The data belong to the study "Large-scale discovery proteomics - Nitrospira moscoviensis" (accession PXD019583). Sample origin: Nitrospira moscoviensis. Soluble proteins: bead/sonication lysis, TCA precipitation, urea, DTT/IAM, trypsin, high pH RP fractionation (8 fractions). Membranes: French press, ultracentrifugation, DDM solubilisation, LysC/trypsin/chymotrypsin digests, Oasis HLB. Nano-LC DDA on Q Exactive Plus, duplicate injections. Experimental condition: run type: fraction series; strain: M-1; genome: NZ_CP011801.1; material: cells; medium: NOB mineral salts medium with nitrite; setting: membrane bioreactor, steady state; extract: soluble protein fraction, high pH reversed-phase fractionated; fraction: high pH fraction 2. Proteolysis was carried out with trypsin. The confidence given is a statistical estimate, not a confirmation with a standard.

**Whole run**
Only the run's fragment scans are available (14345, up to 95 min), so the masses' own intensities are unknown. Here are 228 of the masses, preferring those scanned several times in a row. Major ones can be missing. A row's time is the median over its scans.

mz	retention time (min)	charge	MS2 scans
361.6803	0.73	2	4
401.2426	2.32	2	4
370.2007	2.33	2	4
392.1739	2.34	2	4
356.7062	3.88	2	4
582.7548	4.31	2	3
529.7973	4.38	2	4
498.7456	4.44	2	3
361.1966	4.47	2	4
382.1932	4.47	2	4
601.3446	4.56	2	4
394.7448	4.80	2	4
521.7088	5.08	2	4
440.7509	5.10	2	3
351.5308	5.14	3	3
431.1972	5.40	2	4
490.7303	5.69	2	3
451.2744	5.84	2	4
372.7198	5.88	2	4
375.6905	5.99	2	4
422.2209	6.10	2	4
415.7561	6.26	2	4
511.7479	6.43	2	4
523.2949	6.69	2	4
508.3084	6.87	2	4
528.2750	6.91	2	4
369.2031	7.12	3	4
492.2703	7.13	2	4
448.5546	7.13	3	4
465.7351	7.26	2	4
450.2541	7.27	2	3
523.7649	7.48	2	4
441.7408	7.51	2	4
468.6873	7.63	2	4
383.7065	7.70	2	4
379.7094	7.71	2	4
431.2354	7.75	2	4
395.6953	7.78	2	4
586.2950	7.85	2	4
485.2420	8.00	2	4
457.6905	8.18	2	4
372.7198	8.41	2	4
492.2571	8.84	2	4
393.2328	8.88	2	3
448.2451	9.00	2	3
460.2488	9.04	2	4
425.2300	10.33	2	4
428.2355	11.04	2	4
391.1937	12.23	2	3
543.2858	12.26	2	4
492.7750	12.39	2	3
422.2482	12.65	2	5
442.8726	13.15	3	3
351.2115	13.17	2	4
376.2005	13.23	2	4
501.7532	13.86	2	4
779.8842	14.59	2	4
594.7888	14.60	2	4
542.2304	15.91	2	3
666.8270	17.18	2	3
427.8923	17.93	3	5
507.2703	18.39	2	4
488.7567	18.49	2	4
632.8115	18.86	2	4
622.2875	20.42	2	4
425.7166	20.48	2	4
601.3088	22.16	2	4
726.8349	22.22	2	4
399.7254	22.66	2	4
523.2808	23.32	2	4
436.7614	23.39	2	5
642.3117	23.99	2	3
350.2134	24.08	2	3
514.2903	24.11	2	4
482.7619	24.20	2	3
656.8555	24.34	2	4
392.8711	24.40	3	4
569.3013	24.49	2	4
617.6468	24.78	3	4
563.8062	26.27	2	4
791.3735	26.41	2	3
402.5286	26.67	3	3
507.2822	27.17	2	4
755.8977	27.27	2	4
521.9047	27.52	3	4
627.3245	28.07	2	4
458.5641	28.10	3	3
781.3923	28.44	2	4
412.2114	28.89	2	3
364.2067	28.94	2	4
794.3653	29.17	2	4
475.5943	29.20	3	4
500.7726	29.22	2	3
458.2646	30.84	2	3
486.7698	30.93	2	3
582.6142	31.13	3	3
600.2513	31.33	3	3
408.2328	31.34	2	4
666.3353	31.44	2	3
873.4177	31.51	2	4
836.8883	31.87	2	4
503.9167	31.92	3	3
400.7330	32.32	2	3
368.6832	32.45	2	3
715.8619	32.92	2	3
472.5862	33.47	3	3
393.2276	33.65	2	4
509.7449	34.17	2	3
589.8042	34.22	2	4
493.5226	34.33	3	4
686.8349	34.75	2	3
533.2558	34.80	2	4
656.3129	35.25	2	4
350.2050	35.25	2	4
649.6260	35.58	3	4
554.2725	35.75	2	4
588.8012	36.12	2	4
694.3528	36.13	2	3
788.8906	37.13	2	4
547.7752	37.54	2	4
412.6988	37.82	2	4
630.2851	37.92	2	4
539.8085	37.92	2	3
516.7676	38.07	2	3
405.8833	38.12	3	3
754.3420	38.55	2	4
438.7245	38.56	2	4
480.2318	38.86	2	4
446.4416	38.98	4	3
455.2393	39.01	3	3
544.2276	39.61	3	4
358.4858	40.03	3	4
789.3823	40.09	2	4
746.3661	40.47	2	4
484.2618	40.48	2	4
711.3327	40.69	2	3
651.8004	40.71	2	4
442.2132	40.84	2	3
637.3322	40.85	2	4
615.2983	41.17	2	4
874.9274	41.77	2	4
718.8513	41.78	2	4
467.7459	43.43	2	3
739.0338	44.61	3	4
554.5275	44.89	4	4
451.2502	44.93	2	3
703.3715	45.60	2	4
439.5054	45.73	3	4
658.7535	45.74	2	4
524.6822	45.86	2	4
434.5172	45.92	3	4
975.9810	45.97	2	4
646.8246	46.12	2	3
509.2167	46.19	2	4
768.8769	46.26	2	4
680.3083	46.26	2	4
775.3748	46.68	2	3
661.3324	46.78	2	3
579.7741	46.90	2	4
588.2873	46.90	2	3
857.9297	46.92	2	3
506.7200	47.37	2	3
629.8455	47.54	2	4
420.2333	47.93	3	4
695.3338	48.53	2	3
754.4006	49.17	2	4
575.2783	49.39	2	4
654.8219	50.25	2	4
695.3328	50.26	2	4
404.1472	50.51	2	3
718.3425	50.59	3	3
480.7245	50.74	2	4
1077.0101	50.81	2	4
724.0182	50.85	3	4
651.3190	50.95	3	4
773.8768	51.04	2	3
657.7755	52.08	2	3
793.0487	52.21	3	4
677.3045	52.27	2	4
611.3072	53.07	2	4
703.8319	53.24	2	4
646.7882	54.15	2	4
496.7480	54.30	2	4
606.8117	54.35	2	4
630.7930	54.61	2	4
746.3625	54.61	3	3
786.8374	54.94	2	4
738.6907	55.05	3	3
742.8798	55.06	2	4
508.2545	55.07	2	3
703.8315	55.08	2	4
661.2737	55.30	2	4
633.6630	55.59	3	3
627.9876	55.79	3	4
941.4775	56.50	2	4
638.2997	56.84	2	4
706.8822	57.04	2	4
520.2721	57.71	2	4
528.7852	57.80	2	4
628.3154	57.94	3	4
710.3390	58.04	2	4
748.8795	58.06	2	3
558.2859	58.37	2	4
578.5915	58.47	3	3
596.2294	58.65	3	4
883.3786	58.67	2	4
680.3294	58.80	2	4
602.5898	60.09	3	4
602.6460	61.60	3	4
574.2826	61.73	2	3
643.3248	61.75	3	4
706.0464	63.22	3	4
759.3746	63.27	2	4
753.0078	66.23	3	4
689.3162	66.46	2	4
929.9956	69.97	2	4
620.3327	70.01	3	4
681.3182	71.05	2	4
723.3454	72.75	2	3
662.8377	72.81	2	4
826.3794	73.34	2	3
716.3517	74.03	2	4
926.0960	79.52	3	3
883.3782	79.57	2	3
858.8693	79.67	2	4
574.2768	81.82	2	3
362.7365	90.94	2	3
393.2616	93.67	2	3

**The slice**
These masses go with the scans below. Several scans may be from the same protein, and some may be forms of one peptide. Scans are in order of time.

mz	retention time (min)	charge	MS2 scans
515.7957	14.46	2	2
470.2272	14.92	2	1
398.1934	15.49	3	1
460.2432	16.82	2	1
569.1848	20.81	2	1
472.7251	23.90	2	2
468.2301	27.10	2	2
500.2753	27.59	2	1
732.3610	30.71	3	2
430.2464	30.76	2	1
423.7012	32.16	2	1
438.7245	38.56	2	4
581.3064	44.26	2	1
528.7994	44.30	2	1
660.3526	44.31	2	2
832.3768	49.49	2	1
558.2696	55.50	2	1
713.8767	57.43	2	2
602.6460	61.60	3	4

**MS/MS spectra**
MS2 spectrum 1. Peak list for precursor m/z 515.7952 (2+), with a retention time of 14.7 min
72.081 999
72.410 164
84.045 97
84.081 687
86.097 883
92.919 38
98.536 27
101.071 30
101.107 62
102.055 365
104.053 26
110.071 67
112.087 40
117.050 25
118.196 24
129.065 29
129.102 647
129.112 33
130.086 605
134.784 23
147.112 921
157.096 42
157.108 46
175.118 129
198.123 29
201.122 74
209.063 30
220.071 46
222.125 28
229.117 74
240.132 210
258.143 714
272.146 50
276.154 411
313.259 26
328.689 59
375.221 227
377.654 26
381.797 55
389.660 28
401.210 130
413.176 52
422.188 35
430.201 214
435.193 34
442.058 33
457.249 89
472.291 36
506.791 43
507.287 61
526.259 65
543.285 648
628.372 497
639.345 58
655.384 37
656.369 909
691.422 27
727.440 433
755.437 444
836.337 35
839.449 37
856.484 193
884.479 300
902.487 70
Labelled peaks:
y1 +K: 147.112
y2 +E: 276.154
y3 +V: 375.221
b4: 430.201
b5 +L: 543.285
b5^2: 272.146
b6 +I: 656.369
b6^2: 328.689
b7 +V: 755.437
b8 +E: 884.479
y1-H2O: 129.102
y1-NH3: 130.086
y2-H2O: 258.143
b4-NH3: 413.176
b5-NH3: 526.259
b6-NH3: 639.345
a1: 129.112
a6: 628.372
a7: 727.440
a8: 856.484
prec-H2O^2: 506.791
prec-NH3^2: 507.287
int(VE-CO): 201.122
int(VE): 229.117
immonium V: 72.081
immonium E-H2O: 84.045
immonium K-NH3: 84.081
immonium L/I: 86.097
immonium K: 101.107
immonium E: 102.055
immonium R-NH3: 112.087
Plausible peptides:
  RGSELIVEK, 99%

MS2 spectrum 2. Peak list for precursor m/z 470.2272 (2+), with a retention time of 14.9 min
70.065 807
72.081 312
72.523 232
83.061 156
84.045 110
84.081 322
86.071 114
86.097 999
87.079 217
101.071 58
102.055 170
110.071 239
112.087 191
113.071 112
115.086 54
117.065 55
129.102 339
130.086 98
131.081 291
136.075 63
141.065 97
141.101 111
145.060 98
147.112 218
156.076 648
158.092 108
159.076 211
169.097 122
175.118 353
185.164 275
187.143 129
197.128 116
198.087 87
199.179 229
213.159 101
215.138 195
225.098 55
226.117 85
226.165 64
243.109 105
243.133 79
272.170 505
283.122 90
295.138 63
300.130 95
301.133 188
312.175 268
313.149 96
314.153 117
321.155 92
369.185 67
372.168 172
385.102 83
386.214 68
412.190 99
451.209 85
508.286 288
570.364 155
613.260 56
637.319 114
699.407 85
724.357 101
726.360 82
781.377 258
Labelled peaks:
y1 +R: 175.118
y4 +GLY: 508.286
y5 +E: 637.319
y6 +S: 724.357
y7 +G: 781.377
b2 +AS: 159.076
y1-NH3: 158.092
y2-NH3: 321.155
b2-H2O: 141.065
b3-H2O: 198.087
a2: 131.081
immonium E-H2O: 84.045
immonium L/I: 86.097
immonium E: 102.055
immonium R-NH3: 112.087
immonium Y: 136.075
Plausible peptides:
  ASGSEGLYR, 99%

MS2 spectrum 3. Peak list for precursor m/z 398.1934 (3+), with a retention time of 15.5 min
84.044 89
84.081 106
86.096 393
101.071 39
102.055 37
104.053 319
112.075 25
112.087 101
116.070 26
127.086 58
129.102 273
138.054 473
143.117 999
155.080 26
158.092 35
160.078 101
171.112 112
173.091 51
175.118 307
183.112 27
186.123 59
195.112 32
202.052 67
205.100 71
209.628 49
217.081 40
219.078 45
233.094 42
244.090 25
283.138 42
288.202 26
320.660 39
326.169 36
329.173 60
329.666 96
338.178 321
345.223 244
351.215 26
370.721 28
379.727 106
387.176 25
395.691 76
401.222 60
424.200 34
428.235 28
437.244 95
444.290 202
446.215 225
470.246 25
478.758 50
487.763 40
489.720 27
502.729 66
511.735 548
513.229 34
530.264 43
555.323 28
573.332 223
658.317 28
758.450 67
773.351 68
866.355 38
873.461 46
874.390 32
Labelled peaks:
y1 +R: 175.118
y3^2 +SR: 209.628
y5^2 +QE: 338.178
y6^2 +D: 395.691
y7^2 +T: 446.215
y8^2 +M: 511.735
b2 +GI: 171.112
y1-NH3: 158.092
y3-NH3: 401.222
y4-NH3: 530.264
y5-NH3: 658.317
y5-H2O^2: 329.173
y5-NH3^2: 329.666
y6-NH3: 773.351
y6-NH3^2: 387.176
y7-NH3: 874.390
y8-H2O^2: 502.729
a2: 143.117
int(MT-CO): 205.100
int(TD): 217.081
int(MT): 233.094
int(DQ): 244.090
immonium E-H2O: 84.044
immonium L/I: 86.096
immonium Q: 101.071
immonium E: 102.055
immonium M: 104.053
immonium R-NH3: 112.087
Plausible peptides:
  GIMTDQESRR, 99%

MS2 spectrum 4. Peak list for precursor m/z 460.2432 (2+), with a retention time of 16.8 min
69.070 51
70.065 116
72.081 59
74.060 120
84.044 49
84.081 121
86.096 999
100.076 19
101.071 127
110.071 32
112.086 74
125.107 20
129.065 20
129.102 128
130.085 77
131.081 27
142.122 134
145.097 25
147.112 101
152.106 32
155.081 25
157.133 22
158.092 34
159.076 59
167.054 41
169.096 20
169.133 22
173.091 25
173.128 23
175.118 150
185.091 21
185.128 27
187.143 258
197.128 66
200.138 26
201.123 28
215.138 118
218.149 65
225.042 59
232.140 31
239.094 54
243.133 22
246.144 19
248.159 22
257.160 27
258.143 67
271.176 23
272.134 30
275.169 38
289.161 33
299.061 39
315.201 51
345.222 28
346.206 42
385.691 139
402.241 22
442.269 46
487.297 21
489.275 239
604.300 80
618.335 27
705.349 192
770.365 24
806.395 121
Labelled peaks:
y1 +R: 175.118
y2 +N: 289.161
y3 +I: 402.241
y4 +S: 489.275
y5 +D: 604.300
y6 +T: 705.349
y7 +T: 806.395
b2 +IT: 215.138
y1-NH3: 158.092
y2-NH3: 272.134
b2-H2O: 197.128
a2: 187.143
int(SI-CO): 173.128
int(SI): 201.123
immonium T: 74.060
immonium L/I: 86.096
immonium R-NH3: 112.086
Plausible peptides:
  ITTDSINR, 99%

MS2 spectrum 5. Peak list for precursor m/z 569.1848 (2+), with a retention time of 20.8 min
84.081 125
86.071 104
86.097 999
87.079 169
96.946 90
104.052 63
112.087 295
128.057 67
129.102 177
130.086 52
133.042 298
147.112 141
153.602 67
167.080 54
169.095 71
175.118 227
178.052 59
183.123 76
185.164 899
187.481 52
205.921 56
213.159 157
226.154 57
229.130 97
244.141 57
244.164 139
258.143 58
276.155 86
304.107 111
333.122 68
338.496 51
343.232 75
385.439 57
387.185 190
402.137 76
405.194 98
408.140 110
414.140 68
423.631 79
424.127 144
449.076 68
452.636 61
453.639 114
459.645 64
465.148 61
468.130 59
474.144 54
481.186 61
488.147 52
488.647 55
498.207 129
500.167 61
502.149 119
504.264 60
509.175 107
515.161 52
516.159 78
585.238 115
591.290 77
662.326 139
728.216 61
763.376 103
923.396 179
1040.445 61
Labelled peaks: no ion series assigned
Plausible peptides: unidentified

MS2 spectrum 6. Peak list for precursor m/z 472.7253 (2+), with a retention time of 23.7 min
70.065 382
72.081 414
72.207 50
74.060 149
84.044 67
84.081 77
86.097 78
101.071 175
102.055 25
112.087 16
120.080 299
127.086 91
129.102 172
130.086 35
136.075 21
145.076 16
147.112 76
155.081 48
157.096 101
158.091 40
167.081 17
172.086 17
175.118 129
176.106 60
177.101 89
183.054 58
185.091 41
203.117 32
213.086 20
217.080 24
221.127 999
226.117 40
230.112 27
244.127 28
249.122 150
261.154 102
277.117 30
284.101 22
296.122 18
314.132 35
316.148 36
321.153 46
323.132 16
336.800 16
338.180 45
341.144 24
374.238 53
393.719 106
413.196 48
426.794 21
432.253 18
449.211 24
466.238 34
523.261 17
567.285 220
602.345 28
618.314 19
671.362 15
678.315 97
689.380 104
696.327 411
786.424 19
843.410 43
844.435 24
Labelled peaks:
y1 +R: 175.118
y2 +Y: 338.180
y3 +Q: 466.238
y4 +T: 567.285
y5 +E: 696.327
b2 +TF: 249.122
y1-NH3: 158.091
y2-NH3: 321.153
y3-NH3: 449.211
y5-H2O: 678.315
y6-H2O^2: 413.196
a1: 74.060
a2: 221.127
int(TQ): 230.112
int(FE): 277.117
immonium E-H2O: 84.044
immonium Q: 101.071
immonium E: 102.055
immonium R-NH3: 112.087
immonium F: 120.080
immonium Y: 136.075
Plausible peptides:
  TFETQYR, 99%

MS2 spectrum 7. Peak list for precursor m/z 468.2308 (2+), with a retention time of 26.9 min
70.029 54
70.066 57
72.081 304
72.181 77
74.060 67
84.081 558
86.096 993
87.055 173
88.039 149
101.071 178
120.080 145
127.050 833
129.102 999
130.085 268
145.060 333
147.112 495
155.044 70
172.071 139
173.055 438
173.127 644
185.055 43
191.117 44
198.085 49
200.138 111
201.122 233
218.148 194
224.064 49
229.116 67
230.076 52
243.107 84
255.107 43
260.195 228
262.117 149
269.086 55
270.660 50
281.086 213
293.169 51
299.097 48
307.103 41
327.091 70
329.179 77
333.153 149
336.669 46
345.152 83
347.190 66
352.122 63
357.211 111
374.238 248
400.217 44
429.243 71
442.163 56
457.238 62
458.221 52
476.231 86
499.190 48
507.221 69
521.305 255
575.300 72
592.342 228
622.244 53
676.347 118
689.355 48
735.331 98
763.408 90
Labelled peaks:
y1 +K: 147.112
y2 +L: 260.195
y3 +N: 374.238
y4 +F: 521.305
y5 +A: 592.342
y7 +GN: 763.408
b2 +GD: 173.055
b3 +G: 230.076
y1-H2O: 129.102
y1-NH3: 130.085
y3-NH3: 357.211
y6-NH3: 689.355
b2-H2O: 155.044
b4-NH3: 327.091
a2: 145.060
int(GNA): 243.107
int(NAF): 333.153
immonium K-NH3: 84.081
immonium L/I: 86.096
immonium N: 87.055
immonium D: 88.039
immonium F: 120.080
Plausible peptides:
  GDGNAFNLK, 99%

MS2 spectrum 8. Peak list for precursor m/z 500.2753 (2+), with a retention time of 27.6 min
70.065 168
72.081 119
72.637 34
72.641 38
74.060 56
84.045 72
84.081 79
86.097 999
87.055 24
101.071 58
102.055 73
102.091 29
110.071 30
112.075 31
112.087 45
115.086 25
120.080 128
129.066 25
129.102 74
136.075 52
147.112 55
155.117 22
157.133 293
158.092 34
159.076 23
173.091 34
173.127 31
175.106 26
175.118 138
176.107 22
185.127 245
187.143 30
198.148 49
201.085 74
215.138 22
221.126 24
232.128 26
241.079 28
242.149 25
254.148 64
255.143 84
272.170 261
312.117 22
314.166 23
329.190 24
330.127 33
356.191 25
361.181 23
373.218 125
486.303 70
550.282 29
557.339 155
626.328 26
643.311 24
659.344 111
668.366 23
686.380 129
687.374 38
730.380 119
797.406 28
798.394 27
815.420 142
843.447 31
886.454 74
Labelled peaks:
y1 +R: 175.118
y2 +P: 272.170
y3 +T: 373.218
y4 +I: 486.303
y5 +A: 557.339
y6 +E: 686.380
y7 +E: 815.420
y8 +A: 886.454
b2 +LA: 185.127
b3 +E: 314.166
y1-NH3: 158.092
y2-NH3: 255.143
y3-NH3: 356.191
y6-H2O: 668.366
y7-H2O: 797.406
y7-NH3: 798.394
a2: 157.133
int(AE-CO): 173.091
int(IT-CO): 187.143
int(AE): 201.085
int(IT): 215.138
int(AEE-H2O): 312.117
int(AEE): 330.127
immonium P: 70.065
immonium T: 74.060
immonium E-H2O: 84.045
immonium L/I: 86.097
immonium E: 102.055
immonium R-NH3: 112.087
Plausible peptides:
  LAEEAITPR, 99%

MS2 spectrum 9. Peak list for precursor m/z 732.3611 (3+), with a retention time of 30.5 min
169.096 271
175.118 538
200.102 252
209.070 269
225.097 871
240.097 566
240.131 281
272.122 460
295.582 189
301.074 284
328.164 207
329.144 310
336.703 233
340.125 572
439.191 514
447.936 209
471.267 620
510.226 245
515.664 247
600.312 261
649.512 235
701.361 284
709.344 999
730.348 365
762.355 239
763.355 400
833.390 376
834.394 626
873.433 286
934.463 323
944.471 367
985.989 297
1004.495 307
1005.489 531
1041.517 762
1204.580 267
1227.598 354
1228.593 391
Labelled peaks:
y1 +R: 175.118
y4 +PAQ: 471.267
y5 +E: 600.312
y6 +T: 701.361
y8 +AT: 873.433
y9 +A: 944.471
y10 +P: 1041.517
y12 +GE: 1227.598
b2 +SH: 225.097
b3 +D: 340.125
b4 +V: 439.191
int(PAA): 240.131
y12+i: 1228.593
Plausible peptides:
  SHDVTGLEKGEPAATTEPAQR with an M+1 precursor, 99%

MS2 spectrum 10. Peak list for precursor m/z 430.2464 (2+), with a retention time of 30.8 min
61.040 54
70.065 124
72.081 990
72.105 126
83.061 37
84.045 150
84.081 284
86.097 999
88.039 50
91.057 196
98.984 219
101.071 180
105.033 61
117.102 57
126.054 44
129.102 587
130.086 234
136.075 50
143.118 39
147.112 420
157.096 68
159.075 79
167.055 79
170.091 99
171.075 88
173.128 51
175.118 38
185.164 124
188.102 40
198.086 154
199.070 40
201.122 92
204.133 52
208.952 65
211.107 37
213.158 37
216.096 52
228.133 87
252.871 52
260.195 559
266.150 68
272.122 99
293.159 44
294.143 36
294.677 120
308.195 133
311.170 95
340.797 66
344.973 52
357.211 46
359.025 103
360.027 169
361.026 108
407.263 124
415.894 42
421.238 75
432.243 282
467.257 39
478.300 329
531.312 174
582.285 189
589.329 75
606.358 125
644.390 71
Labelled peaks:
y1 +K: 147.112
y2 +L: 260.195
y4 +GD: 432.243
y5 +V: 531.312
y6 +L: 644.390
b2 +QS: 216.096
y1-H2O: 129.102
y1-NH3: 130.086
y3-H2O: 357.211
b2-H2O: 198.086
b2-NH3: 199.070
b3-H2O: 311.170
b5-H2O: 467.257
b6-H2O: 582.285
a1: 101.071
a2: 188.102
prec-H2O^2: 421.238
int(VG): 157.096
int(SL-CO): 173.128
int(LV-CO): 185.164
int(SL): 201.122
int(LV): 213.158
int(VGD): 272.122
immonium V: 72.081
immonium Q-NH3: 84.045
immonium K-NH3: 84.081
immonium L/I: 86.097
immonium D: 88.039
Plausible peptides:
  QSLVGDLK, 99%

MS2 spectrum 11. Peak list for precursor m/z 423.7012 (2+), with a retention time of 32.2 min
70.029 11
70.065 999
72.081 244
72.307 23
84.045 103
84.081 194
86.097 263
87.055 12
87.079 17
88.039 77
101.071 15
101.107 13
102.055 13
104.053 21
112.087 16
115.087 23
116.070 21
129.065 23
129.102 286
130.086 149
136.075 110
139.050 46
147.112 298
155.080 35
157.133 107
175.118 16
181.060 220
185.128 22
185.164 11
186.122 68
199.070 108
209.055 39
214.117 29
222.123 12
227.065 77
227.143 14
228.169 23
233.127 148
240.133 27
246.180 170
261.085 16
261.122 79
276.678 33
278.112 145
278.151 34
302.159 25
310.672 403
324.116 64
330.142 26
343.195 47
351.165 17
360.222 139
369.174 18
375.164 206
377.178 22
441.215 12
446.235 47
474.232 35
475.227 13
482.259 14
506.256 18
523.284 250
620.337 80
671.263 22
Labelled peaks:
y1 +K: 147.112
y2 +V: 246.180
y3 +N: 360.222
y4 +Y: 523.284
y5 +P: 620.337
y5^2: 310.672
b2 +(pyro)-QD: 227.065
b3 +P: 324.116
y1-H2O: 129.102
y1-NH3: 130.086
y2-H2O: 228.169
y3-NH3: 343.195
y4-NH3: 506.256
y5-NH3^2: 302.159
b2-H2O: 209.055
a1: 84.045
a2: 199.070
int(NV-CO): 186.122
int(NV): 214.117
int(PY-CO): 233.127
int(PY): 261.122
int(YN): 278.112
int(PYN): 375.164
int(YNV): 377.178
int(PYNV): 474.232
immonium P: 70.065
immonium V: 72.081
immonium K-NH3: 84.081
immonium N: 87.055
immonium D: 88.039
immonium Q: 101.071
immonium K: 101.107
immonium Y: 136.075
Plausible peptides:
  (pyro)-QDPYNVK, 99%

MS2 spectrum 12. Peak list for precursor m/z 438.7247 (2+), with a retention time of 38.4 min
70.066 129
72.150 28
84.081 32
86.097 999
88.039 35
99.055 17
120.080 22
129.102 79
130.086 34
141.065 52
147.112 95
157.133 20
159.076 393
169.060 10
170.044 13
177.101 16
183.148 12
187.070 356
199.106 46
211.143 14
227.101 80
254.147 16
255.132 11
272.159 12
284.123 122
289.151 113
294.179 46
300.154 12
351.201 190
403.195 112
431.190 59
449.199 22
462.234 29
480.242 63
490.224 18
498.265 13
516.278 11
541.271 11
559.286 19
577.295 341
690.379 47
Labelled peaks:
y1 +K: 147.112
y2 +F: 294.179
y3 +G: 351.201
y4 +E: 480.242
y5 +P: 577.295
y5^2: 289.151
y6 +L: 690.379
b2 +DA: 187.070
b3 +L: 300.154
y1-H2O: 129.102
y1-NH3: 130.086
y4-H2O: 462.234
y5-H2O: 559.286
b2-H2O: 169.060
a1: 88.039
a2: 159.076
a3: 272.159
int(LP-CO): 183.148
int(PE-CO): 199.106
int(LP): 211.143
int(PE): 227.101
int(PEG): 284.123
int(PEGF): 431.190
immonium P: 70.066
immonium K-NH3: 84.081
immonium L/I: 86.097
immonium F: 120.080
Plausible peptides:
  DALPEGFK, 99%

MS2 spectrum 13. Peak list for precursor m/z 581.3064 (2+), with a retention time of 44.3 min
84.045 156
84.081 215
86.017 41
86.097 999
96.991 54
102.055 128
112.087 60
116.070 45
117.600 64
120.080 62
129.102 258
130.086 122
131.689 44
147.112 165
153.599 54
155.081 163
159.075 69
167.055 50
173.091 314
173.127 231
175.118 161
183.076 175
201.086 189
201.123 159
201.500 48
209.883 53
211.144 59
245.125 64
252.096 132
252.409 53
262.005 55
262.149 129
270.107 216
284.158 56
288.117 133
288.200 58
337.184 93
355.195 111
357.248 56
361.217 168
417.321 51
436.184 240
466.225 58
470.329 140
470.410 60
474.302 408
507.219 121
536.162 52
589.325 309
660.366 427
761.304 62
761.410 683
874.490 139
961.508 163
Labelled peaks:
y1 +R: 175.118
y2 +S: 262.149
y3 +V: 361.217
y4 +I: 474.302
y5 +D: 589.325
y6 +A: 660.366
y7 +T: 761.410
y8 +L: 874.490
b2 +EA: 201.086
b3 +S: 288.117
y2-NH3: 245.125
b2-H2O: 183.076
b3-H2O: 270.107
a1: 102.055
a2: 173.091
int(AS): 159.075
int(SL-CO): 173.127
int(SL): 201.123
immonium E-H2O: 84.045
immonium L/I: 86.097
immonium R-NH3: 112.087
Plausible peptides:
  EASLTADIVSR, 99%

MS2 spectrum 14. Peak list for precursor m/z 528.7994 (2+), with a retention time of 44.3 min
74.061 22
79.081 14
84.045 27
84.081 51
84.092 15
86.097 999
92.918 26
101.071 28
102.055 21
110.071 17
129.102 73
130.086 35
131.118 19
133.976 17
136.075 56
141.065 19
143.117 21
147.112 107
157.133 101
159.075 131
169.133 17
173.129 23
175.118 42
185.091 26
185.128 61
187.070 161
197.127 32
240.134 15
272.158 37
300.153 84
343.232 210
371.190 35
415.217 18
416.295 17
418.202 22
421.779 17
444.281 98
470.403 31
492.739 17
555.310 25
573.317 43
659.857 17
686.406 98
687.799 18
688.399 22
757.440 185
Labelled peaks:
y1 +K: 147.112
y3 +PV: 343.232
y4 +T: 444.281
y5 +E: 573.317
y6 +I: 686.406
y7 +A: 757.440
b2 +DA: 187.070
b3 +I: 300.153
b4 +A: 371.190
y1-H2O: 129.102
y1-NH3: 130.086
y5-H2O: 555.310
a2: 159.075
a3: 272.158
int(AI-CO): 157.133
int(PV-CO): 169.133
int(AI): 185.128
int(PV): 197.127
int(AIET): 415.217
immonium T: 74.061
immonium E-H2O: 84.045
immonium K-NH3: 84.081
immonium L/I: 86.097
immonium E: 102.055
Plausible peptides:
  DAIAIETPVK, 99%

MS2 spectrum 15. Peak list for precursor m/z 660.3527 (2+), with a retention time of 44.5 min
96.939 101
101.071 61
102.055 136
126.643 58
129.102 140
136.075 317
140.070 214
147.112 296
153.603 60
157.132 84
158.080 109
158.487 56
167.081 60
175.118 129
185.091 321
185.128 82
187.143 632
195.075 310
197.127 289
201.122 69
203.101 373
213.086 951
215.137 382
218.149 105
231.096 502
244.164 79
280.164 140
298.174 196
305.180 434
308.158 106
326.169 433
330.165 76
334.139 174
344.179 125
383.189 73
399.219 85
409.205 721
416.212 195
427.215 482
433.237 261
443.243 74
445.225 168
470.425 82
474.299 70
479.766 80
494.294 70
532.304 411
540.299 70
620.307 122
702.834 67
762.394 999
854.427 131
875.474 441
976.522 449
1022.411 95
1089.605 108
Labelled peaks:
y1 +K: 147.112
y2 +A: 218.149
y3 +S: 305.180
y4 +Q: 433.237
y5 +V: 532.304
y7 +TE: 762.394
y8 +L: 875.474
y9 +T: 976.522
y10 +L: 1089.605
b2 +ET: 231.096
b3 +L: 344.179
b4 +T: 445.225
y1-H2O: 129.102
y2-NH3: 201.122
y4-NH3: 416.212
y9-H2O^2: 479.766
b2-H2O: 213.086
b3-H2O: 326.169
b4-H2O: 427.215
b5-H2O: 540.299
a1: 102.055
a2: 203.101
int(TL-CO): 187.143
int(TL-H2O): 197.127
int(TL): 215.137
int(TEV): 330.165
immonium Q: 101.071
Plausible peptides:
  ETLTLTEVQSAK, 99%

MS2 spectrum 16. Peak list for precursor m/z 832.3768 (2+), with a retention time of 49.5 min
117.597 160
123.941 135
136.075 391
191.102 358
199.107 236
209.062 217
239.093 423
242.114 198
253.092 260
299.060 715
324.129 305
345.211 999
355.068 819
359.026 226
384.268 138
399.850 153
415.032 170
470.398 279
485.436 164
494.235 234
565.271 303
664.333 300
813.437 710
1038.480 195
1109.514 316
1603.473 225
Labelled peaks:
y2 +TA: 191.102
b2 +DH: 253.092
b3 +A: 324.129
b5 +LG: 494.235
b6 +A: 565.271
b7 +V: 664.333
b11: 1038.480
b12 +A: 1109.514
immonium Y: 136.075
Plausible peptides:
  DHALGAVTDSAAYGGSTA, 90%

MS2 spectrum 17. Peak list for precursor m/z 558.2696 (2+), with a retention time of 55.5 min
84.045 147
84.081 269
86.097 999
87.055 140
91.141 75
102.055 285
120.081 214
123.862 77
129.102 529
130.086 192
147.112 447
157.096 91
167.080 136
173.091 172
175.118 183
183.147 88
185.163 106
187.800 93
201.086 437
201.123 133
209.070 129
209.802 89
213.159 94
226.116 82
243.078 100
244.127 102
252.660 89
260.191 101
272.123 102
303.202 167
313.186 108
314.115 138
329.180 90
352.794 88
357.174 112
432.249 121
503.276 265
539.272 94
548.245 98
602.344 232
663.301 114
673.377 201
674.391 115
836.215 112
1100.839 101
Labelled peaks:
y1 +K: 147.112
y3 +GV: 303.202
y4 +E: 432.249
y5 +A: 503.276
y6 +V: 602.344
y7 +A: 673.377
b2 +(pyro)-QM: 243.078
b3 +A: 314.115
y1-H2O: 129.102
y1-NH3: 130.086
a1: 84.045
int(AEA): 272.123
int(VAEG): 357.174
immonium K-NH3: 84.081
immonium E: 102.055
Plausible peptides:
  (pyro)-QMAEAVAEGVK, 99%

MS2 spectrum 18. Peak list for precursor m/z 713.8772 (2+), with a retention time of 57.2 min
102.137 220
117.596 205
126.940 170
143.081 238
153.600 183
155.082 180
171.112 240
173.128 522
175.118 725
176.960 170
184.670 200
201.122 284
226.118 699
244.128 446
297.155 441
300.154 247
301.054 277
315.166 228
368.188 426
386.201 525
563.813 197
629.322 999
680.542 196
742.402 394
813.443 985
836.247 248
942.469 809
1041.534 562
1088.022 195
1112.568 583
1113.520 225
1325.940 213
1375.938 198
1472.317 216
Labelled peaks:
y1 +R: 175.118
y5: 629.322
y6 +L: 742.402
y7 +A: 813.443
b2 +AA: 143.081
b3 +T: 244.128
b4 +A: 315.166
b5 +A: 386.201
b3-H2O: 226.118
b4-H2O: 297.155
b5-H2O: 368.188
int(AV): 171.112
int(AVE): 300.154
Plausible peptides:
  AATAAVEALPELDR, 99%

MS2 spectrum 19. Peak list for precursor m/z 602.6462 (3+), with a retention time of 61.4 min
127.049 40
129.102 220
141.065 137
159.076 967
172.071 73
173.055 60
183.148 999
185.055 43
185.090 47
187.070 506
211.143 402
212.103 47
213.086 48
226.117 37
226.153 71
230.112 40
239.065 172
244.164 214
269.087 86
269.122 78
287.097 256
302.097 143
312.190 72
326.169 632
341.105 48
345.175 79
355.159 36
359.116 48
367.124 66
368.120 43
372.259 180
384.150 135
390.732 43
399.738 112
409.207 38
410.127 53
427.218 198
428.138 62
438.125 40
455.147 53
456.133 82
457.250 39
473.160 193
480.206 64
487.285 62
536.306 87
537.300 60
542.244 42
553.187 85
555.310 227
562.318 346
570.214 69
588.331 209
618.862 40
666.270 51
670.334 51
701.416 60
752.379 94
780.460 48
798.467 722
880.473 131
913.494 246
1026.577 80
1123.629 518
Labelled peaks:
y2 +PK: 244.164
y3 +K: 372.259
y4 +D: 487.285
y5 +T: 588.331
y6 +L: 701.416
y7 +P: 798.467
y7^2: 399.738
y8 +D: 913.494
y8^2: 457.250
y9 +I: 1026.577
y10 +P: 1123.629
y10^2: 562.318
y11^2 +L: 618.862
b2 +DA: 187.070
b3 +D: 302.097
b4 +G: 359.116
b5 +N: 473.160
b6 +P: 570.214
y1-H2O: 129.102
y2-H2O: 226.153
y7-H2O: 780.460
y7-H2O^2: 390.732
b4-H2O: 341.105
b5-H2O: 455.147
b5-NH3: 456.133
b6-NH3: 553.187
b7-NH3: 666.270
a2: 159.076
int(GN): 172.071
int(DG): 173.055
int(PL-CO): 183.148
int(DP-CO): 185.090
int(PL): 211.143
int(NP): 212.103
int(DP): 213.086
int(GNP): 269.122
int(DGN): 287.097
int(PLT): 312.190
int(PID): 326.169
int(TDK): 345.175
int(DGNP): 384.150
int(DPLT): 427.218
int(PLPID): 536.306
int(PLTDK): 555.310
Plausible peptides:
  DADGNPLPIDPLTDKPK, 99%

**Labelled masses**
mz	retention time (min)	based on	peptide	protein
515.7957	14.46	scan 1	RGSELIVEK	Putative Nitrite oxidoreductase, cytochrome c containing membrane subunit (A0A0K2GHE3)
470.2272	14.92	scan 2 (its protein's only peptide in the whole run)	ASGSEGLYR	Uncharacterized protein (A0A0K2GFN5) (rests on one peptide)
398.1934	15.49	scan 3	GIMTDQESRR	rpsH
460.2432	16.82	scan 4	ITTDSINR	Putative membrane protein (A0A0K2GFV9)
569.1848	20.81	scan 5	not assigned	-
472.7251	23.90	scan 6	TFETQYR	aroF
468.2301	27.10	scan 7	GDGNAFNLK	Putative Nitrite oxidoreductase, cytochrome c containing membrane subunit (A0A0K2GHE3)
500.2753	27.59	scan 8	LAEEAITPR	VWFA domain-containing protein (A0A0K2GIM2)
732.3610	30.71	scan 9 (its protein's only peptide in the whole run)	SHDVTGLEKGEPAATTEPAQR with an M+1 precursor	PilZ domain-containing protein (A0A0K2GI58) (rests on one peptide)
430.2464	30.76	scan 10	QSLVGDLK	Putative membrane protein (A0A0K2GFV9)
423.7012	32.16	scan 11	(pyro)-QDPYNVK	Putative Nitrite oxidoreductase, cytochrome c containing membrane subunit (A0A0K2GHE3)
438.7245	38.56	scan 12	DALPEGFK	Putative Nitrite oxidoreductase, cytochrome c containing membrane subunit (A0A0K2GHE3)
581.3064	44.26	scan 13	EASLTADIVSR	Putative membrane protein (A0A0K2GFV9)
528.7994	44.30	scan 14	DAIAIETPVK	Putative Nitrite oxidoreductase, cytochrome c containing membrane subunit (A0A0K2GHE3)
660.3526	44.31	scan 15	ETLTLTEVQSAK	nrdJ
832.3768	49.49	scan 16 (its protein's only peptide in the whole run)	DHALGAVTDSAAYGGSTA	PilZ domain-containing protein (A0A0K2GI58) (rests on one peptide)
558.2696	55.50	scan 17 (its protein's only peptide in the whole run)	(pyro)-QMAEAVAEGVK	wrbA (rests on one peptide)
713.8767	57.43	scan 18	AATAAVEALPELDR	VWFA domain-containing protein (A0A0K2GIM2)
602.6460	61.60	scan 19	DADGNPLPIDPLTDKPK	Putative Nitrite oxidoreductase, cytochrome c containing membrane subunit (A0A0K2GHE3)

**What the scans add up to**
- Scans 1, 7, 11, 12, 14 and 19: 6 peptides of Putative Nitrite oxidoreductase, cytochrome c containing membrane subunit (NITMOv2_3640, A0A0K2GHE3). These scans cover residues 34-41, 190-198, 210-218, 241-247, 288-304 and 420-429 of its 591 residues.
- Scans 4, 10 and 13: 3 peptides of Putative membrane protein (NITMOv2_3347, A0A0K2GFV9). These scans cover residues 239-246, 482-489 and 570-580 of its 656 residues.
- Scans 8 and 18: 2 peptides of VWFA domain-containing protein (NITMOv2_4068, A0A0K2GIM2). These scans cover residues 57-70 and 504-512 of its 1006 residues.
- Scans 9 and 16: 2 peptides of PilZ domain-containing protein (NITMOv2_3916, A0A0K2GI58). These scans cover residues 2-22 and 122-139 of its 139 residues.